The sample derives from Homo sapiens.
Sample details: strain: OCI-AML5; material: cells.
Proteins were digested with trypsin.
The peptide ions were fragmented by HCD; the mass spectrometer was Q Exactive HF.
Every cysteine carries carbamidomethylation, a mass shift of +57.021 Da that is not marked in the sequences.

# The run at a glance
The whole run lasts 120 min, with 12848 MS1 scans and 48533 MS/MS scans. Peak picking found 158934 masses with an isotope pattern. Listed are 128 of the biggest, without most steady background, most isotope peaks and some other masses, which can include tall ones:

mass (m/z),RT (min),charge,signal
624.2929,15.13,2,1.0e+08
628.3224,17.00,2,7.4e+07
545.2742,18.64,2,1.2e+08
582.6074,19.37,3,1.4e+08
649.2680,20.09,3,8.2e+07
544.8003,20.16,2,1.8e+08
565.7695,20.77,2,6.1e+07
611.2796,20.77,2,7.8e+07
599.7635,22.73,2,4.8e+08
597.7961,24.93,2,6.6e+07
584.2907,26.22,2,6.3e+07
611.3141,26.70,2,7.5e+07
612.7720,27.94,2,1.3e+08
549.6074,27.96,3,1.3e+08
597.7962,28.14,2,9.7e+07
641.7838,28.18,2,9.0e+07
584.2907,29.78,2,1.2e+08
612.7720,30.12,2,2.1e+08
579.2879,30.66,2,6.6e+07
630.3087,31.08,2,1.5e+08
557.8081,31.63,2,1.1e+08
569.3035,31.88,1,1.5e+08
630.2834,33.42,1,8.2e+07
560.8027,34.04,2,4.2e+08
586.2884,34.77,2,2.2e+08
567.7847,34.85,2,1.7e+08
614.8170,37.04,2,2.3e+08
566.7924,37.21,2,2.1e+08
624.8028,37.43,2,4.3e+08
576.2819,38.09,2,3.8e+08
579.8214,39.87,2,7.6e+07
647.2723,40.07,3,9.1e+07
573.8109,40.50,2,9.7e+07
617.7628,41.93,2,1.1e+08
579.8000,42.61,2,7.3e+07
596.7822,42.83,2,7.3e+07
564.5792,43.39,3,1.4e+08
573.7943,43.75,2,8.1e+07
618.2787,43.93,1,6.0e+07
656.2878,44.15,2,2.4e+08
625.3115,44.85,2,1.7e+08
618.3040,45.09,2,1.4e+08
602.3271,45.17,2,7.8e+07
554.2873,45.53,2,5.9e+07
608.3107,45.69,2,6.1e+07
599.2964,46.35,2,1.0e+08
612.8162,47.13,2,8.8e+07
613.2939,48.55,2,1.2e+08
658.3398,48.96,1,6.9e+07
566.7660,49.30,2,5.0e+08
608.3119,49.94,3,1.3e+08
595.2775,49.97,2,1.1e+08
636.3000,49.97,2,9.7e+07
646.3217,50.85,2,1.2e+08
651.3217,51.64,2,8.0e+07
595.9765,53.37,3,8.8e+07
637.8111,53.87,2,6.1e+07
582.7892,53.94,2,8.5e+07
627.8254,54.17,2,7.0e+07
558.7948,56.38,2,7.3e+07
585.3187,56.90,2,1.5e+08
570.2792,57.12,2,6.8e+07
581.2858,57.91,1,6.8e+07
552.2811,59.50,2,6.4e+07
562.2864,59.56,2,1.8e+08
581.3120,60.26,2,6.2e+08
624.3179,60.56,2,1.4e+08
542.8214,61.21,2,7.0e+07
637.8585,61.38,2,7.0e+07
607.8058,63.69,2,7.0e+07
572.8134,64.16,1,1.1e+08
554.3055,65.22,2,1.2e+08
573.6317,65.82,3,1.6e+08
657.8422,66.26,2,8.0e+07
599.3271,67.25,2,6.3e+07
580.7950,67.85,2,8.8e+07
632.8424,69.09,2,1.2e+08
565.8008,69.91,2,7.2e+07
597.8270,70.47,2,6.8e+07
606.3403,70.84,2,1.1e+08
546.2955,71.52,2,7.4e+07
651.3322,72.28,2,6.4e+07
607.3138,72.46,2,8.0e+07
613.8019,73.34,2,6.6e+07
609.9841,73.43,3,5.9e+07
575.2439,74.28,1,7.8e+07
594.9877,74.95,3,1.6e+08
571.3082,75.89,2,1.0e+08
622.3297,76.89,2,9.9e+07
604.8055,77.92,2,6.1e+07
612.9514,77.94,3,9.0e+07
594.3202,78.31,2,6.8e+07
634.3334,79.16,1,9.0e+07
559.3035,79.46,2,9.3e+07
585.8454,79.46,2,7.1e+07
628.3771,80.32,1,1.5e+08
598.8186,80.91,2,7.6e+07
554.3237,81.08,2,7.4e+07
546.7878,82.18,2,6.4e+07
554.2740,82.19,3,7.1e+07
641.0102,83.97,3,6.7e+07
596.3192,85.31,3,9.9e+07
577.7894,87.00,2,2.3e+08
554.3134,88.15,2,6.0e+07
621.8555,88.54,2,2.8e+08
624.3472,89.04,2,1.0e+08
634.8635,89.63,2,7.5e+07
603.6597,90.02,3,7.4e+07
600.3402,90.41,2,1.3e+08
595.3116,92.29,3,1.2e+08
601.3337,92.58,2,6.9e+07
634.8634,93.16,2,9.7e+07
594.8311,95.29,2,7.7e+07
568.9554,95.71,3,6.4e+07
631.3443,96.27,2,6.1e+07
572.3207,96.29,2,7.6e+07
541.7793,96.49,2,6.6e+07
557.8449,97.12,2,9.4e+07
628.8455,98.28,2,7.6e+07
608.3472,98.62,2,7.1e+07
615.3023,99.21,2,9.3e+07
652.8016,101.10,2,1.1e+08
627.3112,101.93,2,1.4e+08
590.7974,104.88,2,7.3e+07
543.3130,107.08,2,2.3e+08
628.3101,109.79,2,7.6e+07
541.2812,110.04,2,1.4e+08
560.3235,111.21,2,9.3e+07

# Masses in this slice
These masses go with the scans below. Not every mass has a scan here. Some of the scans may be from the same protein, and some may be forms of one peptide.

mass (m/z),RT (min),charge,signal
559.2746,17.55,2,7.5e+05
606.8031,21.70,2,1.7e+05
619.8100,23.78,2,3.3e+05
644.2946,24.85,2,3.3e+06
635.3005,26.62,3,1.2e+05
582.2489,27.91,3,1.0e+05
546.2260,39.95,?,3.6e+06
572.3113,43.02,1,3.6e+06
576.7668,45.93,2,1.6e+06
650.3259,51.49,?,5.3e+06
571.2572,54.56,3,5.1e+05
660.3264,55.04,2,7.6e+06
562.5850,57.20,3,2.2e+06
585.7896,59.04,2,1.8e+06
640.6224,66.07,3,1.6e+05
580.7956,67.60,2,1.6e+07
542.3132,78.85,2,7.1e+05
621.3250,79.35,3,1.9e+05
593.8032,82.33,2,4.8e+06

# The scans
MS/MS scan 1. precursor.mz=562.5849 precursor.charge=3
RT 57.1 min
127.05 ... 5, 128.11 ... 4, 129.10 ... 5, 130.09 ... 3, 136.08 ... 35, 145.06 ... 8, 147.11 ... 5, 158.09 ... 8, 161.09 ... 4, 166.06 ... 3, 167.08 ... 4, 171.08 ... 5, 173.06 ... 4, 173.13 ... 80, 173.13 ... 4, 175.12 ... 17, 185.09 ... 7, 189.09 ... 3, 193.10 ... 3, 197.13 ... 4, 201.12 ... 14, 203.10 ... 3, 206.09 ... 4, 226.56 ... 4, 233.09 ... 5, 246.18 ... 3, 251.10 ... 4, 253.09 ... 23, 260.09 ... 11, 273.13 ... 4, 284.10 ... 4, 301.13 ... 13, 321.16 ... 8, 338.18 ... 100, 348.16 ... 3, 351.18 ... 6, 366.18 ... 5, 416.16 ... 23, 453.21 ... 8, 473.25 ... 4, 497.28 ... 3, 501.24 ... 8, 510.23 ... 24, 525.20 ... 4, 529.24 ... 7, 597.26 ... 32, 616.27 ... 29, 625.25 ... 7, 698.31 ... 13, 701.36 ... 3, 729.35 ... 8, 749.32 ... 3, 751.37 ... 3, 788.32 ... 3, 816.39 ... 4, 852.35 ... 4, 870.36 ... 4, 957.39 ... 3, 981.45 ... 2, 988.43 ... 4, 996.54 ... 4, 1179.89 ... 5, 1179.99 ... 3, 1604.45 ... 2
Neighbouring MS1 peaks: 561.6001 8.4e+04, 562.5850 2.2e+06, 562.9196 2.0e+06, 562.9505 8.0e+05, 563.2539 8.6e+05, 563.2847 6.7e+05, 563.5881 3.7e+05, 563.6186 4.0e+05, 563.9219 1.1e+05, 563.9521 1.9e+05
Putative peptide: SLYHDISGDTSGDYR (confidence 0.99)
Protein: Annexin A11 (ANXA11, P50995)
Peak assignments:
ion	m/z
y2	338.18
a2	173.13
immonium Y	136.08
y5	597.26
b5	616.27
y4	510.23
internal-HD	253.09
internal-YHD	416.16
y1	175.12
b2	201.12
y6	698.31
internal-YH	301.13
internal-SGD	260.09
b4	501.24
y1-NH3	158.09
internal-SG	145.06
y2-NH3	321.16
y3	453.21
b6	729.35
internal-LYHD	529.24
internal-SG-H2O	127.05
internal-HDI	366.18
internal-TS-H2O	171.08
internal-TS-CO	161.09
b7	816.39
y8	870.36
b9	988.43
a4	473.25
y8-H2O	852.35
internal-YH-CO	273.13
internal-GD	173.06
y9	957.39
a6	701.36
internal-TS	189.09

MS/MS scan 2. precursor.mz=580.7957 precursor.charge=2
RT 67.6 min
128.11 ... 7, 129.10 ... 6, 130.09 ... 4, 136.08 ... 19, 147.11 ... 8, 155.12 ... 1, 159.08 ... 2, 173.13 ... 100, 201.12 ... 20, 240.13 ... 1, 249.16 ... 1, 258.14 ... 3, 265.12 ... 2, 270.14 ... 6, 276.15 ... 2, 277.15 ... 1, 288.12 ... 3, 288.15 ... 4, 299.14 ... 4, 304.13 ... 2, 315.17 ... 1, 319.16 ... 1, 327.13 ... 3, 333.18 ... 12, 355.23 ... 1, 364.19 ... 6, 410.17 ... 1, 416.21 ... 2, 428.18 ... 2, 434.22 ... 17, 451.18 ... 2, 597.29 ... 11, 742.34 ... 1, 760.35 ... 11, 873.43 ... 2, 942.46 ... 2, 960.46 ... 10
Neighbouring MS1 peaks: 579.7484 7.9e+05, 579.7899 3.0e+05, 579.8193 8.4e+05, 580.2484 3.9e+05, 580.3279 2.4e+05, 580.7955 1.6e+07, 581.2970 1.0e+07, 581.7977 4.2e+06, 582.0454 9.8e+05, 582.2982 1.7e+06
Putative peptide: SISLYYTGEK (confidence 0.99)
Protein: Nucleolin (NCL, P19338)
Peak assignments:
ion	m/z
a2	173.13
b2	201.12
immonium Y	136.08
y4	434.22
y3	333.18
y6	760.35
y5	597.29
y8	960.46
y1	147.11
b3-H2O	270.14
internal-SLY	364.19
y1-H2O	129.10
internal-YY-CO	299.14
b3	288.15
y1-NH3	130.09
internal-YY	327.13
y2-H2O	258.14
internal-TGE	288.12
y7	873.43
internal-TG	159.08
y2	276.15
internal-YT	265.12
y4-H2O	416.21
internal-YTGE	451.18
y8-H2O	942.46
internal-YYT	428.18
internal-YYT-H2O	410.17
internal-LY	277.15
y3-H2O	315.17
y6-H2O	742.34
internal-LY-CO	249.16

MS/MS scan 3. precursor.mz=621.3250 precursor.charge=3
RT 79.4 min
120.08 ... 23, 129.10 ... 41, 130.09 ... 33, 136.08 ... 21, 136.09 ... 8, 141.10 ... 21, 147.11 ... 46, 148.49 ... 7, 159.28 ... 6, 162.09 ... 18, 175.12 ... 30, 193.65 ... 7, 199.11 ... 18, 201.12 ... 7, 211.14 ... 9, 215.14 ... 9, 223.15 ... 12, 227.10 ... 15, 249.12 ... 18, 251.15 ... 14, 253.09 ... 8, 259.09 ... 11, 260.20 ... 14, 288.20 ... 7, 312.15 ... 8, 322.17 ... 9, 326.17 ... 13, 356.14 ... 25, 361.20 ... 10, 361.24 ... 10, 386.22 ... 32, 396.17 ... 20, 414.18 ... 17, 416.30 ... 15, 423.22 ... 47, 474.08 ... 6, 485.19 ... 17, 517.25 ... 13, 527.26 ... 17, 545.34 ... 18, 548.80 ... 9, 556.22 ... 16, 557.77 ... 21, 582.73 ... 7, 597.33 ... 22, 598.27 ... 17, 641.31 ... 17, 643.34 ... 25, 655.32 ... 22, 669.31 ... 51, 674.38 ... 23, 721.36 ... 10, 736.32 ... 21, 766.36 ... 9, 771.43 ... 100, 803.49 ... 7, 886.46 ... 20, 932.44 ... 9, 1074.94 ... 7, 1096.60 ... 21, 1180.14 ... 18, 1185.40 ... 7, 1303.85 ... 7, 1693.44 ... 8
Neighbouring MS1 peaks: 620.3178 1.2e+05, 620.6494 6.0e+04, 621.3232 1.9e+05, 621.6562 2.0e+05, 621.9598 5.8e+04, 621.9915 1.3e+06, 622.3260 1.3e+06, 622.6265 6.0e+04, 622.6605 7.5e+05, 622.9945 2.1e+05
Putative peptide: APEEELPPLDPEEIRK (confidence 0.99)
Protein: Ribonucleoprotein PTB-binding 1 (RAVER1, Q8IY67)
Peak assignments:
ion	m/z
y6	771.43
b6	669.31
internal-PPLD	423.22
y1	147.11
y1-H2O	129.10
y1-NH3	130.09
y6(2+)	386.22
internal-PEE	356.14
y5	674.38
y10(2+)	597.33
a2	141.10
y9	1096.60
y7	886.46
y4	545.34
a6	641.31
internal-PEEEL	598.27
internal-PEEE	485.19
b5	556.22
y3	416.30
internal-PLD	326.17
y9(2+)	548.80
b7	766.36

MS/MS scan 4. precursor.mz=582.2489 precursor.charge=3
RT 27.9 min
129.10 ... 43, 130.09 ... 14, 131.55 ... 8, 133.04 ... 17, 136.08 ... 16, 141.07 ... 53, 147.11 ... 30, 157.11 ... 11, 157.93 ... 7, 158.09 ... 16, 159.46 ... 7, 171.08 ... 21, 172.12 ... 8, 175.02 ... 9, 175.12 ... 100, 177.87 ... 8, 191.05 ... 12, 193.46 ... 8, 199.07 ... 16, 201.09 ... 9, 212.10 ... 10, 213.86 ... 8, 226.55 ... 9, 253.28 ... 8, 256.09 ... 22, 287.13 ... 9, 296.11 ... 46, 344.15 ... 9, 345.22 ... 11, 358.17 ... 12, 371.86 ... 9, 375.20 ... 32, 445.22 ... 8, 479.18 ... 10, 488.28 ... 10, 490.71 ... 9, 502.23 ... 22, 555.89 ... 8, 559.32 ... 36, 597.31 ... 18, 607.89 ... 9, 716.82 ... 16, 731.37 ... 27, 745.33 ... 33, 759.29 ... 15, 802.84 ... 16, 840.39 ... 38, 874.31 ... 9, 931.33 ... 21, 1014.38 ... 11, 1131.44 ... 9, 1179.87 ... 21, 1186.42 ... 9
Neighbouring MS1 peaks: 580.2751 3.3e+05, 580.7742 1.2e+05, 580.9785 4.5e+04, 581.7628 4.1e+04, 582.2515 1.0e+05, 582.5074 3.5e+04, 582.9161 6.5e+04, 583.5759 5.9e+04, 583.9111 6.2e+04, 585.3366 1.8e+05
Putative peptide: [Delta:H(2)C(2)]-GGDGGERDEDGDALAER (confidence 0.85); else other (confidence 0.15)
Protein: Uncharacterized protein FAM241A (FAM241A, Q8N8J7)
Peak assignments:
ion	m/z
y1	175.12
b2	141.07
y5	559.32
y14(2+)	745.33
y3	375.20
y7	731.37
b3	256.09
y1-NH3	158.09
y13(2+)	716.82
y15(2+)	802.84
y3-NH3	358.17
y1-H2O	157.11
b10	1014.38
y4	488.28
y2-NH3	287.13
b12	1186.42
internal-AE	201.09

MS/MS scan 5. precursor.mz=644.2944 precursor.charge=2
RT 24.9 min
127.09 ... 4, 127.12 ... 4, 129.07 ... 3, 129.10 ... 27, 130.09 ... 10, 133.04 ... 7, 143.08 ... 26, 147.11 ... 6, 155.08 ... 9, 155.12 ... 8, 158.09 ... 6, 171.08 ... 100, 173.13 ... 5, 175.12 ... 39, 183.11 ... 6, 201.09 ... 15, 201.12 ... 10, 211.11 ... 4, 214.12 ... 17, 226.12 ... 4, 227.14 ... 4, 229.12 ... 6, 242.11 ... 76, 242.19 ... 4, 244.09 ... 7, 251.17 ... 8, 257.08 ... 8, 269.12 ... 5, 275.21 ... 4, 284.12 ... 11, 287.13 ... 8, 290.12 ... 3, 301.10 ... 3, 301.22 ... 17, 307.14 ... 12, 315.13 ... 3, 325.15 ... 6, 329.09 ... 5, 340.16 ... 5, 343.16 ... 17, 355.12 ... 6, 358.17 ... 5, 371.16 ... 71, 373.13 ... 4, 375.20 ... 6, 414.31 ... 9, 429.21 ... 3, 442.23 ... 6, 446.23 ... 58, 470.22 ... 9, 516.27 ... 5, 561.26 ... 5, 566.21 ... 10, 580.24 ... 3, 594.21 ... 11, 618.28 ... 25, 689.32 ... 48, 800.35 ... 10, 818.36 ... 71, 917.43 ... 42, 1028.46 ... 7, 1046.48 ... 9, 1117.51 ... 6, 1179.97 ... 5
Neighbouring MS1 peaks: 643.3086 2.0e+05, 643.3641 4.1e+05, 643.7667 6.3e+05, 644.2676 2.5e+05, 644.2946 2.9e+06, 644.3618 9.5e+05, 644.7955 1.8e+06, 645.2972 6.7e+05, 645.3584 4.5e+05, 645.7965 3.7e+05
Putative peptide: [Delta:H(2)C(2)]-SGAEVEAGDAAER (confidence 0.90)
Protein: Ribonucleoprotein PTB-binding 1 (RAVER1, Q8IY67)
Peak assignments:
ion	m/z
b2	171.08
b3	242.11
b4	371.16
y8	818.36
y4	446.23
y7	689.32
y9	917.43
y1	175.12
a2	143.08
y6	618.28
a4	343.16
a3	214.12
internal-AE	201.09
internal-EV-CO	201.12
y8-H2O	800.35
y10	1046.48
b5	470.22
y2-NH3	287.13
internal-AGD	244.09
y10-H2O	1028.46
y3	375.20
y1-NH3	158.09
y11	1117.51
internal-EV	229.12
a5	442.23
y3-NH3	358.17
y5	561.26
internal-EV-H2O	211.11
internal-EAGD	373.13
internal-GA	129.07
internal-AGDA	315.13
y4-NH3	429.21

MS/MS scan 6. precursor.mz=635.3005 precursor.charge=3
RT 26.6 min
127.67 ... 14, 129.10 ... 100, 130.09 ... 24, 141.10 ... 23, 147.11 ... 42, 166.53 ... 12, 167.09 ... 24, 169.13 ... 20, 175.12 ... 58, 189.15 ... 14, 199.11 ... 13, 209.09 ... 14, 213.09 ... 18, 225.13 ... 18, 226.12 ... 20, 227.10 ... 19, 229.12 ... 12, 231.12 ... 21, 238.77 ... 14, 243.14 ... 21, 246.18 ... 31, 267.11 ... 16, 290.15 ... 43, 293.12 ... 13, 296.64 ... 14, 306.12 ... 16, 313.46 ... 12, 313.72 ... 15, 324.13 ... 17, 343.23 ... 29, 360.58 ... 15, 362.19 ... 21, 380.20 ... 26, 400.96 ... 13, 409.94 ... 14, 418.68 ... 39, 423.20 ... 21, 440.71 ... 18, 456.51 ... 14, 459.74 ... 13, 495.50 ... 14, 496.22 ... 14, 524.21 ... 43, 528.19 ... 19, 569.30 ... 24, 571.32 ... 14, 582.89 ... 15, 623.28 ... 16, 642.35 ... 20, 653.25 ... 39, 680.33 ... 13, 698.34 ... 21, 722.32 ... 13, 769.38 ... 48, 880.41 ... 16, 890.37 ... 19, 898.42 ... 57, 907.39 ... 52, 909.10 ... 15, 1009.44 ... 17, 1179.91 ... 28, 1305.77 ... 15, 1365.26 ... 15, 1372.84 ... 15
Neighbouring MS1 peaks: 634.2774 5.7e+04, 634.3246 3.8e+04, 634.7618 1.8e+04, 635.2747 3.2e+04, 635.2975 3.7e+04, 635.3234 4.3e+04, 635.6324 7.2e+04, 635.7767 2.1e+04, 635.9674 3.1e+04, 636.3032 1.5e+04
Putative peptide: NKHPDEDAVEAEGHEVK (confidence 0.99)
Protein: Serine/threonine-protein phosphatase 4 regulatory subunit 2 (PPP4R2, Q9NY27)
Peak assignments:
ion	m/z
y1-H2O	129.10
y8	898.42
b8	907.39
y7	769.38
y1	147.11
b7(2+)	418.68
y2	246.18
b3	380.20
y5	569.30
y1-NH3	130.09
b2	243.14
internal-GHEV	423.20
b3-H2O	362.19
y6	698.34
b2-NH3	226.12
b8-NH3	890.37
internal-PDEDA	528.19
y8-H2O(2+)	440.71
b2-H2O	225.13
internal-EGH	324.13
internal-EGH-H2O	306.12
y8-H2O	880.41
b5(2+)	296.64
y6-H2O	680.33

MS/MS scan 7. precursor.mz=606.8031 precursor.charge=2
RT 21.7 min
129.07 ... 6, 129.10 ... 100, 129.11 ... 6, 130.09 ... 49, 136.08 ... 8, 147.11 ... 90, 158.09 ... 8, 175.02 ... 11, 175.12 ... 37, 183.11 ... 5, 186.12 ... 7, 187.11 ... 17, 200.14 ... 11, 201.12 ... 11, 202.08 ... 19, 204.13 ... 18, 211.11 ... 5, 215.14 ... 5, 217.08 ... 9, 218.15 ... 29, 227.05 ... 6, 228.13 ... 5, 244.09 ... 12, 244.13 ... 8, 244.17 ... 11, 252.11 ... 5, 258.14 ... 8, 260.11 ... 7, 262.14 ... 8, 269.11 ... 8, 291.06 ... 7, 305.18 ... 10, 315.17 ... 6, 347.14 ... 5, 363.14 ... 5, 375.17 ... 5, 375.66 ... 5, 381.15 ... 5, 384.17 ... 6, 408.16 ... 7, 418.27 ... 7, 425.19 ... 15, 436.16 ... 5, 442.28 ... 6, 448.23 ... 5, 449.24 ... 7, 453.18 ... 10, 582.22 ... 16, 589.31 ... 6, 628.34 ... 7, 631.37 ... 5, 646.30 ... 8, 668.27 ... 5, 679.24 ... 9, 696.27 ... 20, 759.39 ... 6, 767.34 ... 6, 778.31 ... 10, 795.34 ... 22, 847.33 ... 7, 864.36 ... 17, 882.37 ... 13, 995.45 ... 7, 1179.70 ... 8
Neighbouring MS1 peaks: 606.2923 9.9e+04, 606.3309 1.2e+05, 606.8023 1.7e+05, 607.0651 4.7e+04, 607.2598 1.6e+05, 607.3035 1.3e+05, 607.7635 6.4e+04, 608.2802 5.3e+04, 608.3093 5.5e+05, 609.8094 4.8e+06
Putative peptide: SNNHENVSLAK (confidence 0.99)
Protein: YTH domain-containing protein 1 (YTHDC1, Q96MU7)
Peak assignments:
ion	m/z
y1-H2O	129.10
y1	147.11
y1-NH3	130.09
y2	218.15
b7	795.34
b6	696.27
b2	202.08
internal-VS	187.11
b8-H2O	864.36
b5	582.22
a4	425.19
b8	882.37
internal-EN	244.09
y2-H2O	200.14
y2-NH3	201.12
b7-NH3	778.31
b4	453.18
b6-NH3	679.24
y4	418.27
b9	995.45
y8(2+)	449.24
a7	767.34
b4-NH3	436.16
internal-NHE-H2O	363.14
y6	631.37
a6	668.27
internal-NHE	381.15
internal-NH	252.11

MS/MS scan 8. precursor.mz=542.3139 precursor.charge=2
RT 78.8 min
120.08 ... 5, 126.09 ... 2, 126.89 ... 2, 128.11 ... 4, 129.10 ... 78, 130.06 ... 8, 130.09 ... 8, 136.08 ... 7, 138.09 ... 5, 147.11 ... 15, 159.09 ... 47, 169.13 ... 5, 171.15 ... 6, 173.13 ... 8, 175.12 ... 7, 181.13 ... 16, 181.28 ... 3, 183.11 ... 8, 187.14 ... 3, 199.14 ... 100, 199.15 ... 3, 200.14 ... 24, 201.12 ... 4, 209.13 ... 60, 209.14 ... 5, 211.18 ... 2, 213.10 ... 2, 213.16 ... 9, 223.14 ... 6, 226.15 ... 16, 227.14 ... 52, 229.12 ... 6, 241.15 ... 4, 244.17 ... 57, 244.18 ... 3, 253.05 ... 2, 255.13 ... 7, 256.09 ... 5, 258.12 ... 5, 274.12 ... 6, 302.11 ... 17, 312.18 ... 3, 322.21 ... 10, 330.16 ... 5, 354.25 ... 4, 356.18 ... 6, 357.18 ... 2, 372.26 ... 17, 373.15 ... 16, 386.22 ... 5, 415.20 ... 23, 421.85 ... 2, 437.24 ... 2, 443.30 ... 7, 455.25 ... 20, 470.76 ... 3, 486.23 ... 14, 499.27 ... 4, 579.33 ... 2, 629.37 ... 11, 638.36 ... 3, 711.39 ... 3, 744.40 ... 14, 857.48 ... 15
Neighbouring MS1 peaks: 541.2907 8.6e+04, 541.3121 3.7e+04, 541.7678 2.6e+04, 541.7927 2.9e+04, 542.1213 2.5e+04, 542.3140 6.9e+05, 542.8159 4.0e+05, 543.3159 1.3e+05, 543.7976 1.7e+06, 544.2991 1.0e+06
Putative peptide: [Delta:H(2)C(2)]-VTLDWAKPK (confidence 0.90)
Protein: Nucleolin (NCL, P19338)
Peak assignments:
ion	m/z
a2	199.14
y1-H2O	129.10
b2-H2O	209.13
y2	244.17
b2	227.14
immonium W	159.09
internal-AK	200.14
internal-LDW	415.20
b4	455.25
y3	372.26
internal-DW	302.11
y2-H2O	226.15
internal-DWA	373.15
y1	147.11
y7	857.48
y6	744.40
internal-LDWA	486.23
y5	629.37
b3-H2O	322.21
y1-NH3	130.09
y4	443.30
internal-LD	229.12
internal-DW-CO	274.12
internal-WAK	386.22
internal-WA	258.12
internal-TLD	330.16
internal-LD-CO	201.12
y3-H2O	354.25
y8-H2O(2+)	470.76
b1	126.09
b4-H2O	437.24

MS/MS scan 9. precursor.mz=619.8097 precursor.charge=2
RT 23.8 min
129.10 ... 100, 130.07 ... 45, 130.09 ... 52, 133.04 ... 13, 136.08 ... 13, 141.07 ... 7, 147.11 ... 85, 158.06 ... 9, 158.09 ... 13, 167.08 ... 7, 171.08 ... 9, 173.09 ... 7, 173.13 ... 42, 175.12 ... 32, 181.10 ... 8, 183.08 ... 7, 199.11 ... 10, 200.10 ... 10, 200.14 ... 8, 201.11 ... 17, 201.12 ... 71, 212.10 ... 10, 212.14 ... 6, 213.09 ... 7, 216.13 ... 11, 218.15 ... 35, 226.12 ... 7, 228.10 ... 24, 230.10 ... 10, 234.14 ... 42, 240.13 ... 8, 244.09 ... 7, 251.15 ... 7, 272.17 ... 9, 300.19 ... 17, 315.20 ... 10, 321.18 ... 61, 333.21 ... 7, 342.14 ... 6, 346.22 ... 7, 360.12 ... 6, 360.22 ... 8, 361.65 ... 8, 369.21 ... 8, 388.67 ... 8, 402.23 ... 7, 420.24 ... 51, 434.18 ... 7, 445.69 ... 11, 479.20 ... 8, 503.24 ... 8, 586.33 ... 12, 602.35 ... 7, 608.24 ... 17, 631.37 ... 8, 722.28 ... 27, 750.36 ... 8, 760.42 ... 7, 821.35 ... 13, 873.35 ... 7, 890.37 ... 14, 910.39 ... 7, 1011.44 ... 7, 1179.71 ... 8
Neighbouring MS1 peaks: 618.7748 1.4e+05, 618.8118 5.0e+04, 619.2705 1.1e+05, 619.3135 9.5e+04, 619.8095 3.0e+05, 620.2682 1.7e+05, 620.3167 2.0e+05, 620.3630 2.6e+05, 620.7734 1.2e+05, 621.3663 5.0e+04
Against scan 7, the neutral mass is about 26.01 Da heavier. The peaks in common include scan 7's y1, y2 and y6. Moved by the same mass: scan 7's b2 to 228.10, b4 to 479.20, b5 to 608.24, b6 to 722.28, b7 to 821.35.
Putative peptide: [Delta:H(2)C(2)]-SNNHENVSLAK (confidence 0.85); else other (confidence 0.15)
Protein: YTH domain-containing protein 1 (YTHDC1, Q96MU7)
Peak assignments:
ion	m/z
y1-H2O	129.10
y1	147.11
y2-NH3	201.12
y1-NH3	130.09
y2	218.15
b6	722.28
b2	228.10
internal-VSL	300.19
b5	608.24
b8-H2O	890.37
b7	821.35
b8-H2O(2+)	445.69
a2	200.10
b4	479.20
b6(2+)	361.65
y6	631.37
y2-H2O	200.14
y7	760.42
b3	342.14

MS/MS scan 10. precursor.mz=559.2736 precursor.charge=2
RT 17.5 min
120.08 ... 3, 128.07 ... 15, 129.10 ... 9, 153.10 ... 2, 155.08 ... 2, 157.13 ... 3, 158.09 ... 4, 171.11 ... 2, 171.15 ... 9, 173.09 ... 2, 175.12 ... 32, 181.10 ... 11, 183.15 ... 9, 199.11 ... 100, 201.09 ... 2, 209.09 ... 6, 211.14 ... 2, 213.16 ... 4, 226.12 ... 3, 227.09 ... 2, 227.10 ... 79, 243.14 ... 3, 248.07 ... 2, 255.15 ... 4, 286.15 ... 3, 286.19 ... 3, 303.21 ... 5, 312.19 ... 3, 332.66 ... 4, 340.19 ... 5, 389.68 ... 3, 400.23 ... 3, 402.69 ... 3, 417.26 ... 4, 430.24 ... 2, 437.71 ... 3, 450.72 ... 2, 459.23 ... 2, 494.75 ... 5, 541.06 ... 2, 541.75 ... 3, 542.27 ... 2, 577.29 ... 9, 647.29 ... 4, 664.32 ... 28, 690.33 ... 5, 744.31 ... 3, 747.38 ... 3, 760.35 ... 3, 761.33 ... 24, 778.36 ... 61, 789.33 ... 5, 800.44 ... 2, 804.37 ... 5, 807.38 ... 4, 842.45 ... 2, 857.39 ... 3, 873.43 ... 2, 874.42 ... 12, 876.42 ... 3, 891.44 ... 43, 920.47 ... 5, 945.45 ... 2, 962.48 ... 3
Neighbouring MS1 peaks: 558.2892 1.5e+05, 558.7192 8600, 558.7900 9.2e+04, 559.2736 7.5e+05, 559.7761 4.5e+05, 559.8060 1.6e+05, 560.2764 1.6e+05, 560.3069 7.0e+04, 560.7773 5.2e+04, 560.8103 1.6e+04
Putative peptide: [Delta:H(2)C(2)]-EALNSCNKR (confidence 0.90)
Protein: Nucleolin (NCL, P19338)
Peak assignments:
ion	m/z
a2	199.11
b2	227.10
y6	778.36
y7	891.44
y1	175.12
y5	664.32
y6-NH3	761.33
a1	128.07
y7-NH3	874.42
y4	577.29
b2-H2O	209.09
b3	340.19
y2	303.21
y5-NH3	647.29
y1-NH3	158.09
y3	417.26
y5(2+)	332.66
a3	312.19
y3-NH3	400.23
y6-H2O	760.35
y6(2+)	389.68
y2-NH3	286.19
internal-NK	243.14
y8	962.48
y7-NH3(2+)	437.71
internal-SC	248.07
y7-H2O	873.43
y8-NH3	945.45

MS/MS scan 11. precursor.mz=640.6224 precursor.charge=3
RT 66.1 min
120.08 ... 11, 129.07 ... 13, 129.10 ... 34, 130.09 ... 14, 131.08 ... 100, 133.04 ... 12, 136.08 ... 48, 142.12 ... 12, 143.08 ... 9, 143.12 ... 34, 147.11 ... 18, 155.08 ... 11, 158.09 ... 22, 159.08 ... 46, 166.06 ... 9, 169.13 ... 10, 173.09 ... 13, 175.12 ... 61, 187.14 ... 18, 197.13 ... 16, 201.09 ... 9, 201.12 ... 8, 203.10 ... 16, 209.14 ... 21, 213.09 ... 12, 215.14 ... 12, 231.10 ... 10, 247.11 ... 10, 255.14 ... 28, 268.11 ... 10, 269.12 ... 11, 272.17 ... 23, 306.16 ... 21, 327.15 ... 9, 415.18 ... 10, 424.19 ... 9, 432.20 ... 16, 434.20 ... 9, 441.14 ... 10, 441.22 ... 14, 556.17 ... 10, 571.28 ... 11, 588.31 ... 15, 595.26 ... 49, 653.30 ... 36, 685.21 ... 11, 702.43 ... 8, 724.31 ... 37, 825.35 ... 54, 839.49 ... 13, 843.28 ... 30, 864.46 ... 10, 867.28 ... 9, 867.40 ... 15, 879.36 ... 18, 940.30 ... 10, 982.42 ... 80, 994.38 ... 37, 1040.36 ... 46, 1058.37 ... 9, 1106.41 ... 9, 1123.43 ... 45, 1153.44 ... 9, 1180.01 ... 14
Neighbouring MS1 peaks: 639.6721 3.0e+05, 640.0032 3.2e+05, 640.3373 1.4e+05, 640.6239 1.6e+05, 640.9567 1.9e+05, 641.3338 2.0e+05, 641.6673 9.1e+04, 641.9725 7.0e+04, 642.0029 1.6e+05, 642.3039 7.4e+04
Putative peptide: [Delta:H(2)C(2)]-SGNRPDVDDITEYCPR (confidence 0.85); else other (confidence 0.15)
Protein: Receptor-interacting serine/threonine-protein kinase 1 (RIPK1, Q13546)
Peak assignments:
ion	m/z
b9	982.42
y1	175.12
y6	825.35
y4	595.26
immonium Y	136.08
y5	724.31
b6	653.30
y2-NH3	255.14
y2	272.17
y1-NH3	158.09
y3	432.20
b8	867.40
b4	441.22
immonium C(cam)	133.04
y3-NH3	415.18
a2	143.08
b8(2+)	434.20
b6(2+)	327.15
b4-NH3	424.19

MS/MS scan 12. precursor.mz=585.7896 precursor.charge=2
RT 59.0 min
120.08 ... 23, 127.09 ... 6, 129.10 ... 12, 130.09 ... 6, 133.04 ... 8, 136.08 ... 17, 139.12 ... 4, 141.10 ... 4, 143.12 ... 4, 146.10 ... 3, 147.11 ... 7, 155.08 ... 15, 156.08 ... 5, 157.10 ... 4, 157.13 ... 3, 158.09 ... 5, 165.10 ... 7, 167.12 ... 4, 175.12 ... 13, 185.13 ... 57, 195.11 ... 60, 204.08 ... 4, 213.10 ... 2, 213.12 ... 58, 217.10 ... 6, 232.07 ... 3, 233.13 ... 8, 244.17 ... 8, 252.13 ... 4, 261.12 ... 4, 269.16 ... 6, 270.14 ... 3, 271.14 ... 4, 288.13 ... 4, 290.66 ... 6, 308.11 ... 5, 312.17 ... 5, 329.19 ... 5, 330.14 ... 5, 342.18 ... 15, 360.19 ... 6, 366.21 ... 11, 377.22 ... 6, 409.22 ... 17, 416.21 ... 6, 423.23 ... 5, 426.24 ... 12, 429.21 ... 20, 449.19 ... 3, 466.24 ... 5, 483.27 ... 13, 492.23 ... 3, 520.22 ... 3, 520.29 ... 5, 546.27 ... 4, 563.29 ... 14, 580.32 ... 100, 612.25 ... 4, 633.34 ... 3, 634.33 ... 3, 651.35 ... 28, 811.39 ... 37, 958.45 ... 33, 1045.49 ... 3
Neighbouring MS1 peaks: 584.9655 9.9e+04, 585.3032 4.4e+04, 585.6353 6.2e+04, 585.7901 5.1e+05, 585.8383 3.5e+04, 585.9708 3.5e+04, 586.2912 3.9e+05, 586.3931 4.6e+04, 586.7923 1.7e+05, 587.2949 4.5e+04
Putative peptide: [Delta:H(2)C(2)]-VSFCAPGPPGR (confidence 0.90)
Protein: Ribonucleoprotein PTB-binding 1 (RAVER1, Q8IY67)
Peak assignments:
ion	m/z
y6	580.32
b2-H2O	195.11
b2	213.12
a2	185.13
y8	811.39
y9	958.45
y7	651.35
immonium F	120.08
y4-NH3	409.22
internal-PG	155.08
b3-H2O	342.18
y6-NH3	563.29
y1	175.12
y5	483.27
y4	426.24
immonium C(cam)	133.04
internal-PG-CO	127.09
y6(2+)	290.66
b3	360.19
y5-NH3	466.24
y1-NH3	158.09
y3-NH3	312.17
internal-FC	308.11
y3	329.19
internal-CA-CO	204.08
internal-PGP	252.13
a4	492.23
y10	1045.49
b4	520.22
y7-NH3	634.33
internal-CA	232.07

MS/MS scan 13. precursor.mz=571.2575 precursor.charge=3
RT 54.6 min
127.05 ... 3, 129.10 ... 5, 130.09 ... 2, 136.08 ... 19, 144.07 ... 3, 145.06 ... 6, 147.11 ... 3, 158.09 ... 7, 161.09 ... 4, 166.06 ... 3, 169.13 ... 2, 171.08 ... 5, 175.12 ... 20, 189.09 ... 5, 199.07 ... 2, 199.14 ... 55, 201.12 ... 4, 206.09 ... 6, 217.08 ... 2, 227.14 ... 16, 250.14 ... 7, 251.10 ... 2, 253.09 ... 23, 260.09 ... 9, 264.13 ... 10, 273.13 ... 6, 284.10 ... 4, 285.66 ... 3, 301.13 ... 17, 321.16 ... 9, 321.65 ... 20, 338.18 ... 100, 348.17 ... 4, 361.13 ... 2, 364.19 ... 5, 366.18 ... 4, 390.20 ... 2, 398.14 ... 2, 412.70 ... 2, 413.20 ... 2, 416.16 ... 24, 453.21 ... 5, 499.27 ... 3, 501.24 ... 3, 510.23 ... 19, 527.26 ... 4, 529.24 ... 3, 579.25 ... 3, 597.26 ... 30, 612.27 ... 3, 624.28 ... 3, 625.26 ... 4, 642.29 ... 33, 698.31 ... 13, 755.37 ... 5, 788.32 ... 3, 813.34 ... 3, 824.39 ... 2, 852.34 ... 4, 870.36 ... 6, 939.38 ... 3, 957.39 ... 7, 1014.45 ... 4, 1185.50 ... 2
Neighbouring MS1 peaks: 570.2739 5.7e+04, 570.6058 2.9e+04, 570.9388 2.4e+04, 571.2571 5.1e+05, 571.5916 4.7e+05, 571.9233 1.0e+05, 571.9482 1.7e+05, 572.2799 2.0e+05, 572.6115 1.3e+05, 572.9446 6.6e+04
Compared with scan 1, this peptide measures about 26.02 Da heavier. The peaks in common include scan 1's y1, y2, y3, y4, y5, y6, y8 and y9. Moved by the same mass: that scan's b2 to 227.14, b4 to 527.26, b5 to 642.29, b6 to 755.37, b9 to 1014.45.
Putative peptide: [Delta:H(2)C(2)]-SLYHDISGDTSGDYR (confidence 0.85); else other (confidence 0.15)
Protein: Annexin A11 (ANXA11, P50995)
Peak assignments:
ion	m/z
y2	338.18
a2	199.14
b5	642.29
y5	597.26
internal-YHD	416.16
internal-HD	253.09
b5(2+)	321.65
y1	175.12
immonium Y	136.08
y4	510.23
internal-YH	301.13
b2	227.14
y6	698.31
b4(2+)	264.13
y2-NH3	321.16
internal-SGD	260.09
y9	957.39
y1-NH3	158.09
internal-SG	145.06
y8	870.36
internal-YH-CO	273.13
internal-TS-H2O	171.08
y3	453.21
internal-TS	189.09
b6	755.37
internal-IS	201.12
b4	527.26
internal-TS-CO	161.09
y8-H2O	852.34
internal-HDI	366.18
b9	1014.45
a4	499.27
y9-H2O	939.38
y7	813.34
y5-H2O	579.25
internal-SG-H2O	127.05
internal-LYHD	529.24
b5-H2O	624.28
b7-H2O	824.39
internal-DT-H2O	199.07
y11	1185.50
b3	390.20
b7-H2O(2+)	412.70
internal-SGDT	361.13
internal-DT	217.08

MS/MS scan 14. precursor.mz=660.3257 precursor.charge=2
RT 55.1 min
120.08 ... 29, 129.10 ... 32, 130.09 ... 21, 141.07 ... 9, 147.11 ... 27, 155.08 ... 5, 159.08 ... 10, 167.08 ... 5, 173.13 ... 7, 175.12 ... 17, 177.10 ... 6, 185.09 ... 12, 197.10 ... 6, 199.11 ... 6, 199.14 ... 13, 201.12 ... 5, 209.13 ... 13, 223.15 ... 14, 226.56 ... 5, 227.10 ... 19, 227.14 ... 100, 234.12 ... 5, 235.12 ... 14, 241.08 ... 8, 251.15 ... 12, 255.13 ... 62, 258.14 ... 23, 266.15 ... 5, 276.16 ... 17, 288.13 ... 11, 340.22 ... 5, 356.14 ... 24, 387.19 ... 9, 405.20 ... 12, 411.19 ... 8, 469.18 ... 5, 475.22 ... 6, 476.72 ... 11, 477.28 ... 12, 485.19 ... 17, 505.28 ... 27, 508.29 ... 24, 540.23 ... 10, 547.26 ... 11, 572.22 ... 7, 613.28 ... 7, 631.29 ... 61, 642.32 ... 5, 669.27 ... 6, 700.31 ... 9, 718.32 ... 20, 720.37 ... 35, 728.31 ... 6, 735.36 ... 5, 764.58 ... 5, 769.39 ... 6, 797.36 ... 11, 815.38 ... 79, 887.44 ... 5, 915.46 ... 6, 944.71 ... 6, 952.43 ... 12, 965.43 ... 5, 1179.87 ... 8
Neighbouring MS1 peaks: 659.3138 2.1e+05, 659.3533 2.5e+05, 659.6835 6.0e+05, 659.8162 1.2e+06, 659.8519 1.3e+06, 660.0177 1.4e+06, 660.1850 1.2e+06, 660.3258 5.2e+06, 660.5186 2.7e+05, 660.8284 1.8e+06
Putative peptide: [Delta:H(2)C(2)]-DLLHPSPEEEK (confidence 0.90)
Protein: Small ribosomal subunit protein eS27 (RPS27, P42677)
Peak assignments:
ion	m/z
a2	227.14
y7	815.38
b2	255.13
y5	631.29
y1-H2O	129.10
y1	147.11
b4	505.28
internal-PEE	356.14
y2-H2O	258.14
y1-NH3	130.09
y6	718.32
internal-PE	227.10
internal-PEEE	485.19
y2	276.16
internal-LH-CO	223.15
internal-HP	235.12
y3	405.20
internal-PS	185.09
y8	952.43
internal-LH	251.15
a4	477.28
y7-H2O	797.36
y8(2+)	476.72
internal-PSPEE	540.23
y3-H2O	387.19
y6-H2O	700.31
internal-PSPE	411.19
y5-H2O	613.28
b8	915.46
internal-PSPEEE	669.27
internal-PE-CO	199.11
internal-PS-H2O	167.08
a3	340.22

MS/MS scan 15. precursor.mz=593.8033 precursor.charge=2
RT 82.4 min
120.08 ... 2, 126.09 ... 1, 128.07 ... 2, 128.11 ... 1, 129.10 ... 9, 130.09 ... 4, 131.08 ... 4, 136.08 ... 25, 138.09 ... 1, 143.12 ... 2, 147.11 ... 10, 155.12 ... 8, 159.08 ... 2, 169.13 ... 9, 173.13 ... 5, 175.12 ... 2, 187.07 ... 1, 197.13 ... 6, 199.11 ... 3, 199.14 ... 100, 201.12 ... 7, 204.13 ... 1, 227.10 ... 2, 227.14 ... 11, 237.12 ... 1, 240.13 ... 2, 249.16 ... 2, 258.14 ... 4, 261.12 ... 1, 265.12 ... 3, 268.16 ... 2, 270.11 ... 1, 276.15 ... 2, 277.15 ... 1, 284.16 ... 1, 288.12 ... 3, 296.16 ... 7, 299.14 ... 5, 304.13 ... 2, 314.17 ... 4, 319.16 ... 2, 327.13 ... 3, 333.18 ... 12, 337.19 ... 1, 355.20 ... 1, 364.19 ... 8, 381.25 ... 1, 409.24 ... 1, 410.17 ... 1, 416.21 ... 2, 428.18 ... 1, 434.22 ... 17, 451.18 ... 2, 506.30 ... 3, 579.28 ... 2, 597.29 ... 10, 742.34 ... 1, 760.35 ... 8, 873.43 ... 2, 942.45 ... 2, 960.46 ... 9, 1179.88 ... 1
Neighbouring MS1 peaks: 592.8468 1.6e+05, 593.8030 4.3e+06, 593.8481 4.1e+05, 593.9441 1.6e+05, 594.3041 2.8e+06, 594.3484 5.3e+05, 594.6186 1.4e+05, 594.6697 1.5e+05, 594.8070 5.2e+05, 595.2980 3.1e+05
Compared with scan 2, the neutral mass is about 26.02 Da heavier. The peaks in common include scan 2's y1, y2, y3, y4, y5, y6, y7 and y8. Shifted by that mass: scan 2's b2 to 227.14, b3 to 314.17.
Putative peptide: [Delta:H(2)C(2)]-SISLYYTGEK (confidence 0.85); else other (confidence 0.15)
Protein: Nucleolin (NCL, P19338)
Peak assignments:
ion	m/z
a2	199.14
immonium Y	136.08
y4	434.22
y3	333.18
b2	227.14
y5	597.29
y1	147.11
y1-H2O	129.10
y8	960.46
y6	760.35
internal-SLY	364.19
internal-IS	201.12
b3-H2O	296.16
internal-IS-CO	173.13
internal-YY-CO	299.14
y1-NH3	130.09
b3	314.17
y2-H2O	258.14
internal-TG-CO	131.08
internal-YT	265.12
internal-TGE	288.12
internal-YY	327.13
internal-TG	159.08
internal-YTGE	451.18
y7	873.43
y2	276.15
y4-H2O	416.21
y8-H2O	942.45
internal-LY-CO	249.16
y5-H2O	579.28
b4-H2O	409.24
internal-YYT-H2O	410.17
internal-LY	277.15
internal-YT-CO	237.12
internal-TGE-H2O	270.11
internal-YYT	428.18
y6-H2O	742.34
internal-GE	187.07

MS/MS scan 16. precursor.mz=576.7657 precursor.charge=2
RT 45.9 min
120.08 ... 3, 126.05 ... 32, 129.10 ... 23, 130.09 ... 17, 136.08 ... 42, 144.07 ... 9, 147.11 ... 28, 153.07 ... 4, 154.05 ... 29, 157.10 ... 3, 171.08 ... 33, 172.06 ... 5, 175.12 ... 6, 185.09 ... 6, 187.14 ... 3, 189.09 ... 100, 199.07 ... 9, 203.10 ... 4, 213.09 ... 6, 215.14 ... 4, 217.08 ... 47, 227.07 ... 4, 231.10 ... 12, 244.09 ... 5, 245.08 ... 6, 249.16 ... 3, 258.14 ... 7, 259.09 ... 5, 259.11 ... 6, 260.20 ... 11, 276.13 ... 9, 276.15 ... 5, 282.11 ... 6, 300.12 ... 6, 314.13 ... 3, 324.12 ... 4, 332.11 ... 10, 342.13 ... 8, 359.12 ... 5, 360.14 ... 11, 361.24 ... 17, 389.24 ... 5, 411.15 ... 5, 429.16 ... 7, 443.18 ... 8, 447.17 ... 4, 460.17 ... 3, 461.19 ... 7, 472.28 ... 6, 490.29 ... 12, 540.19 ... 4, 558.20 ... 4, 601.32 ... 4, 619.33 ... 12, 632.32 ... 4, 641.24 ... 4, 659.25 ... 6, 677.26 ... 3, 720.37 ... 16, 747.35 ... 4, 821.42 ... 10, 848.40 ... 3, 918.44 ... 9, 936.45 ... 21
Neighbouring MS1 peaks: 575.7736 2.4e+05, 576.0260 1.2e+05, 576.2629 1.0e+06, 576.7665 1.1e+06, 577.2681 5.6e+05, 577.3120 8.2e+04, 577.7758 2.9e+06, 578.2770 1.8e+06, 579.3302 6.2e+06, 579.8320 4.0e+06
Putative peptide: SEDTTEETLK (confidence 0.99)
Protein: Nucleolin (NCL, P19338)
Peak assignments:
ion	m/z
a2	189.09
b2	217.08
y1	147.11
y1-H2O	129.10
y8	936.45
y3	361.24
y1-NH3	130.09
y6	720.37
internal-TE	231.10
y4	490.29
y5	619.33
internal-TEE	360.14
y2	260.20
y7	821.42
b3	332.11
b2-H2O	199.07
y8-H2O	918.44
internal-TEE-H2O	342.13
internal-TTEE	461.19
internal-TE-H2O	213.09
internal-ED	245.08
y4-H2O	472.28
internal-TT-H2O	185.09
internal-EE	259.09
y5-H2O	601.32
internal-TL	215.14
internal-EDTT	447.17
internal-TT	203.10
internal-ED-H2O	227.07
internal-TL-CO	187.14

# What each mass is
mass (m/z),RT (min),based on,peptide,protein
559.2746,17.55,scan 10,[Delta:H(2)C(2)]-EALNSCNKR,NCL
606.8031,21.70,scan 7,SNNHENVSLAK,YTHDC1
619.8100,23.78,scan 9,[Delta:H(2)C(2)]-SNNHENVSLAK,YTHDC1
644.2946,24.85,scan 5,[Delta:H(2)C(2)]-SGAEVEAGDAAER,RAVER1
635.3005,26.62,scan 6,NKHPDEDAVEAEGHEVK,PPP4R2
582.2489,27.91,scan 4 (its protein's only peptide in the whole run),[Delta:H(2)C(2)]-GGDGGERDEDGDALAER,FAM241A (rests on one peptide)
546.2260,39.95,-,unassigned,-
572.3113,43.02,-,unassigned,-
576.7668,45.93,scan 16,SEDTTEETLK,NCL
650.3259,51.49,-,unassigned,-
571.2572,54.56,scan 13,[Delta:H(2)C(2)]-SLYHDISGDTSGDYR,ANXA11
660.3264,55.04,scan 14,[Delta:H(2)C(2)]-DLLHPSPEEEK,RPS27
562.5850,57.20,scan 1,SLYHDISGDTSGDYR,ANXA11
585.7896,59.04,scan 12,[Delta:H(2)C(2)]-VSFCAPGPPGR,RAVER1
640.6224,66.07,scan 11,[Delta:H(2)C(2)]-SGNRPDVDDITEYCPR,RIPK1
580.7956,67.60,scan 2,SISLYYTGEK,NCL
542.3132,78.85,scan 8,[Delta:H(2)C(2)]-VTLDWAKPK,NCL
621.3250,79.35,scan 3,APEEELPPLDPEEIRK,RAVER1
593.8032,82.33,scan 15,[Delta:H(2)C(2)]-SISLYYTGEK,NCL

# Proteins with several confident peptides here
- Scans 2, 8, 10, 15 and 16: 4 peptides of Nucleolin (NCL, P19338). These scans cover residues 458-467, 538-546, 580-589 and 640-648 of its 710 residues.
- Scans 3, 5 and 12: 3 peptides of Ribonucleoprotein PTB-binding 1 (RAVER1, Q8IY67). These scans cover residues 17-29, 31-46 and 294-304 of its 606 residues.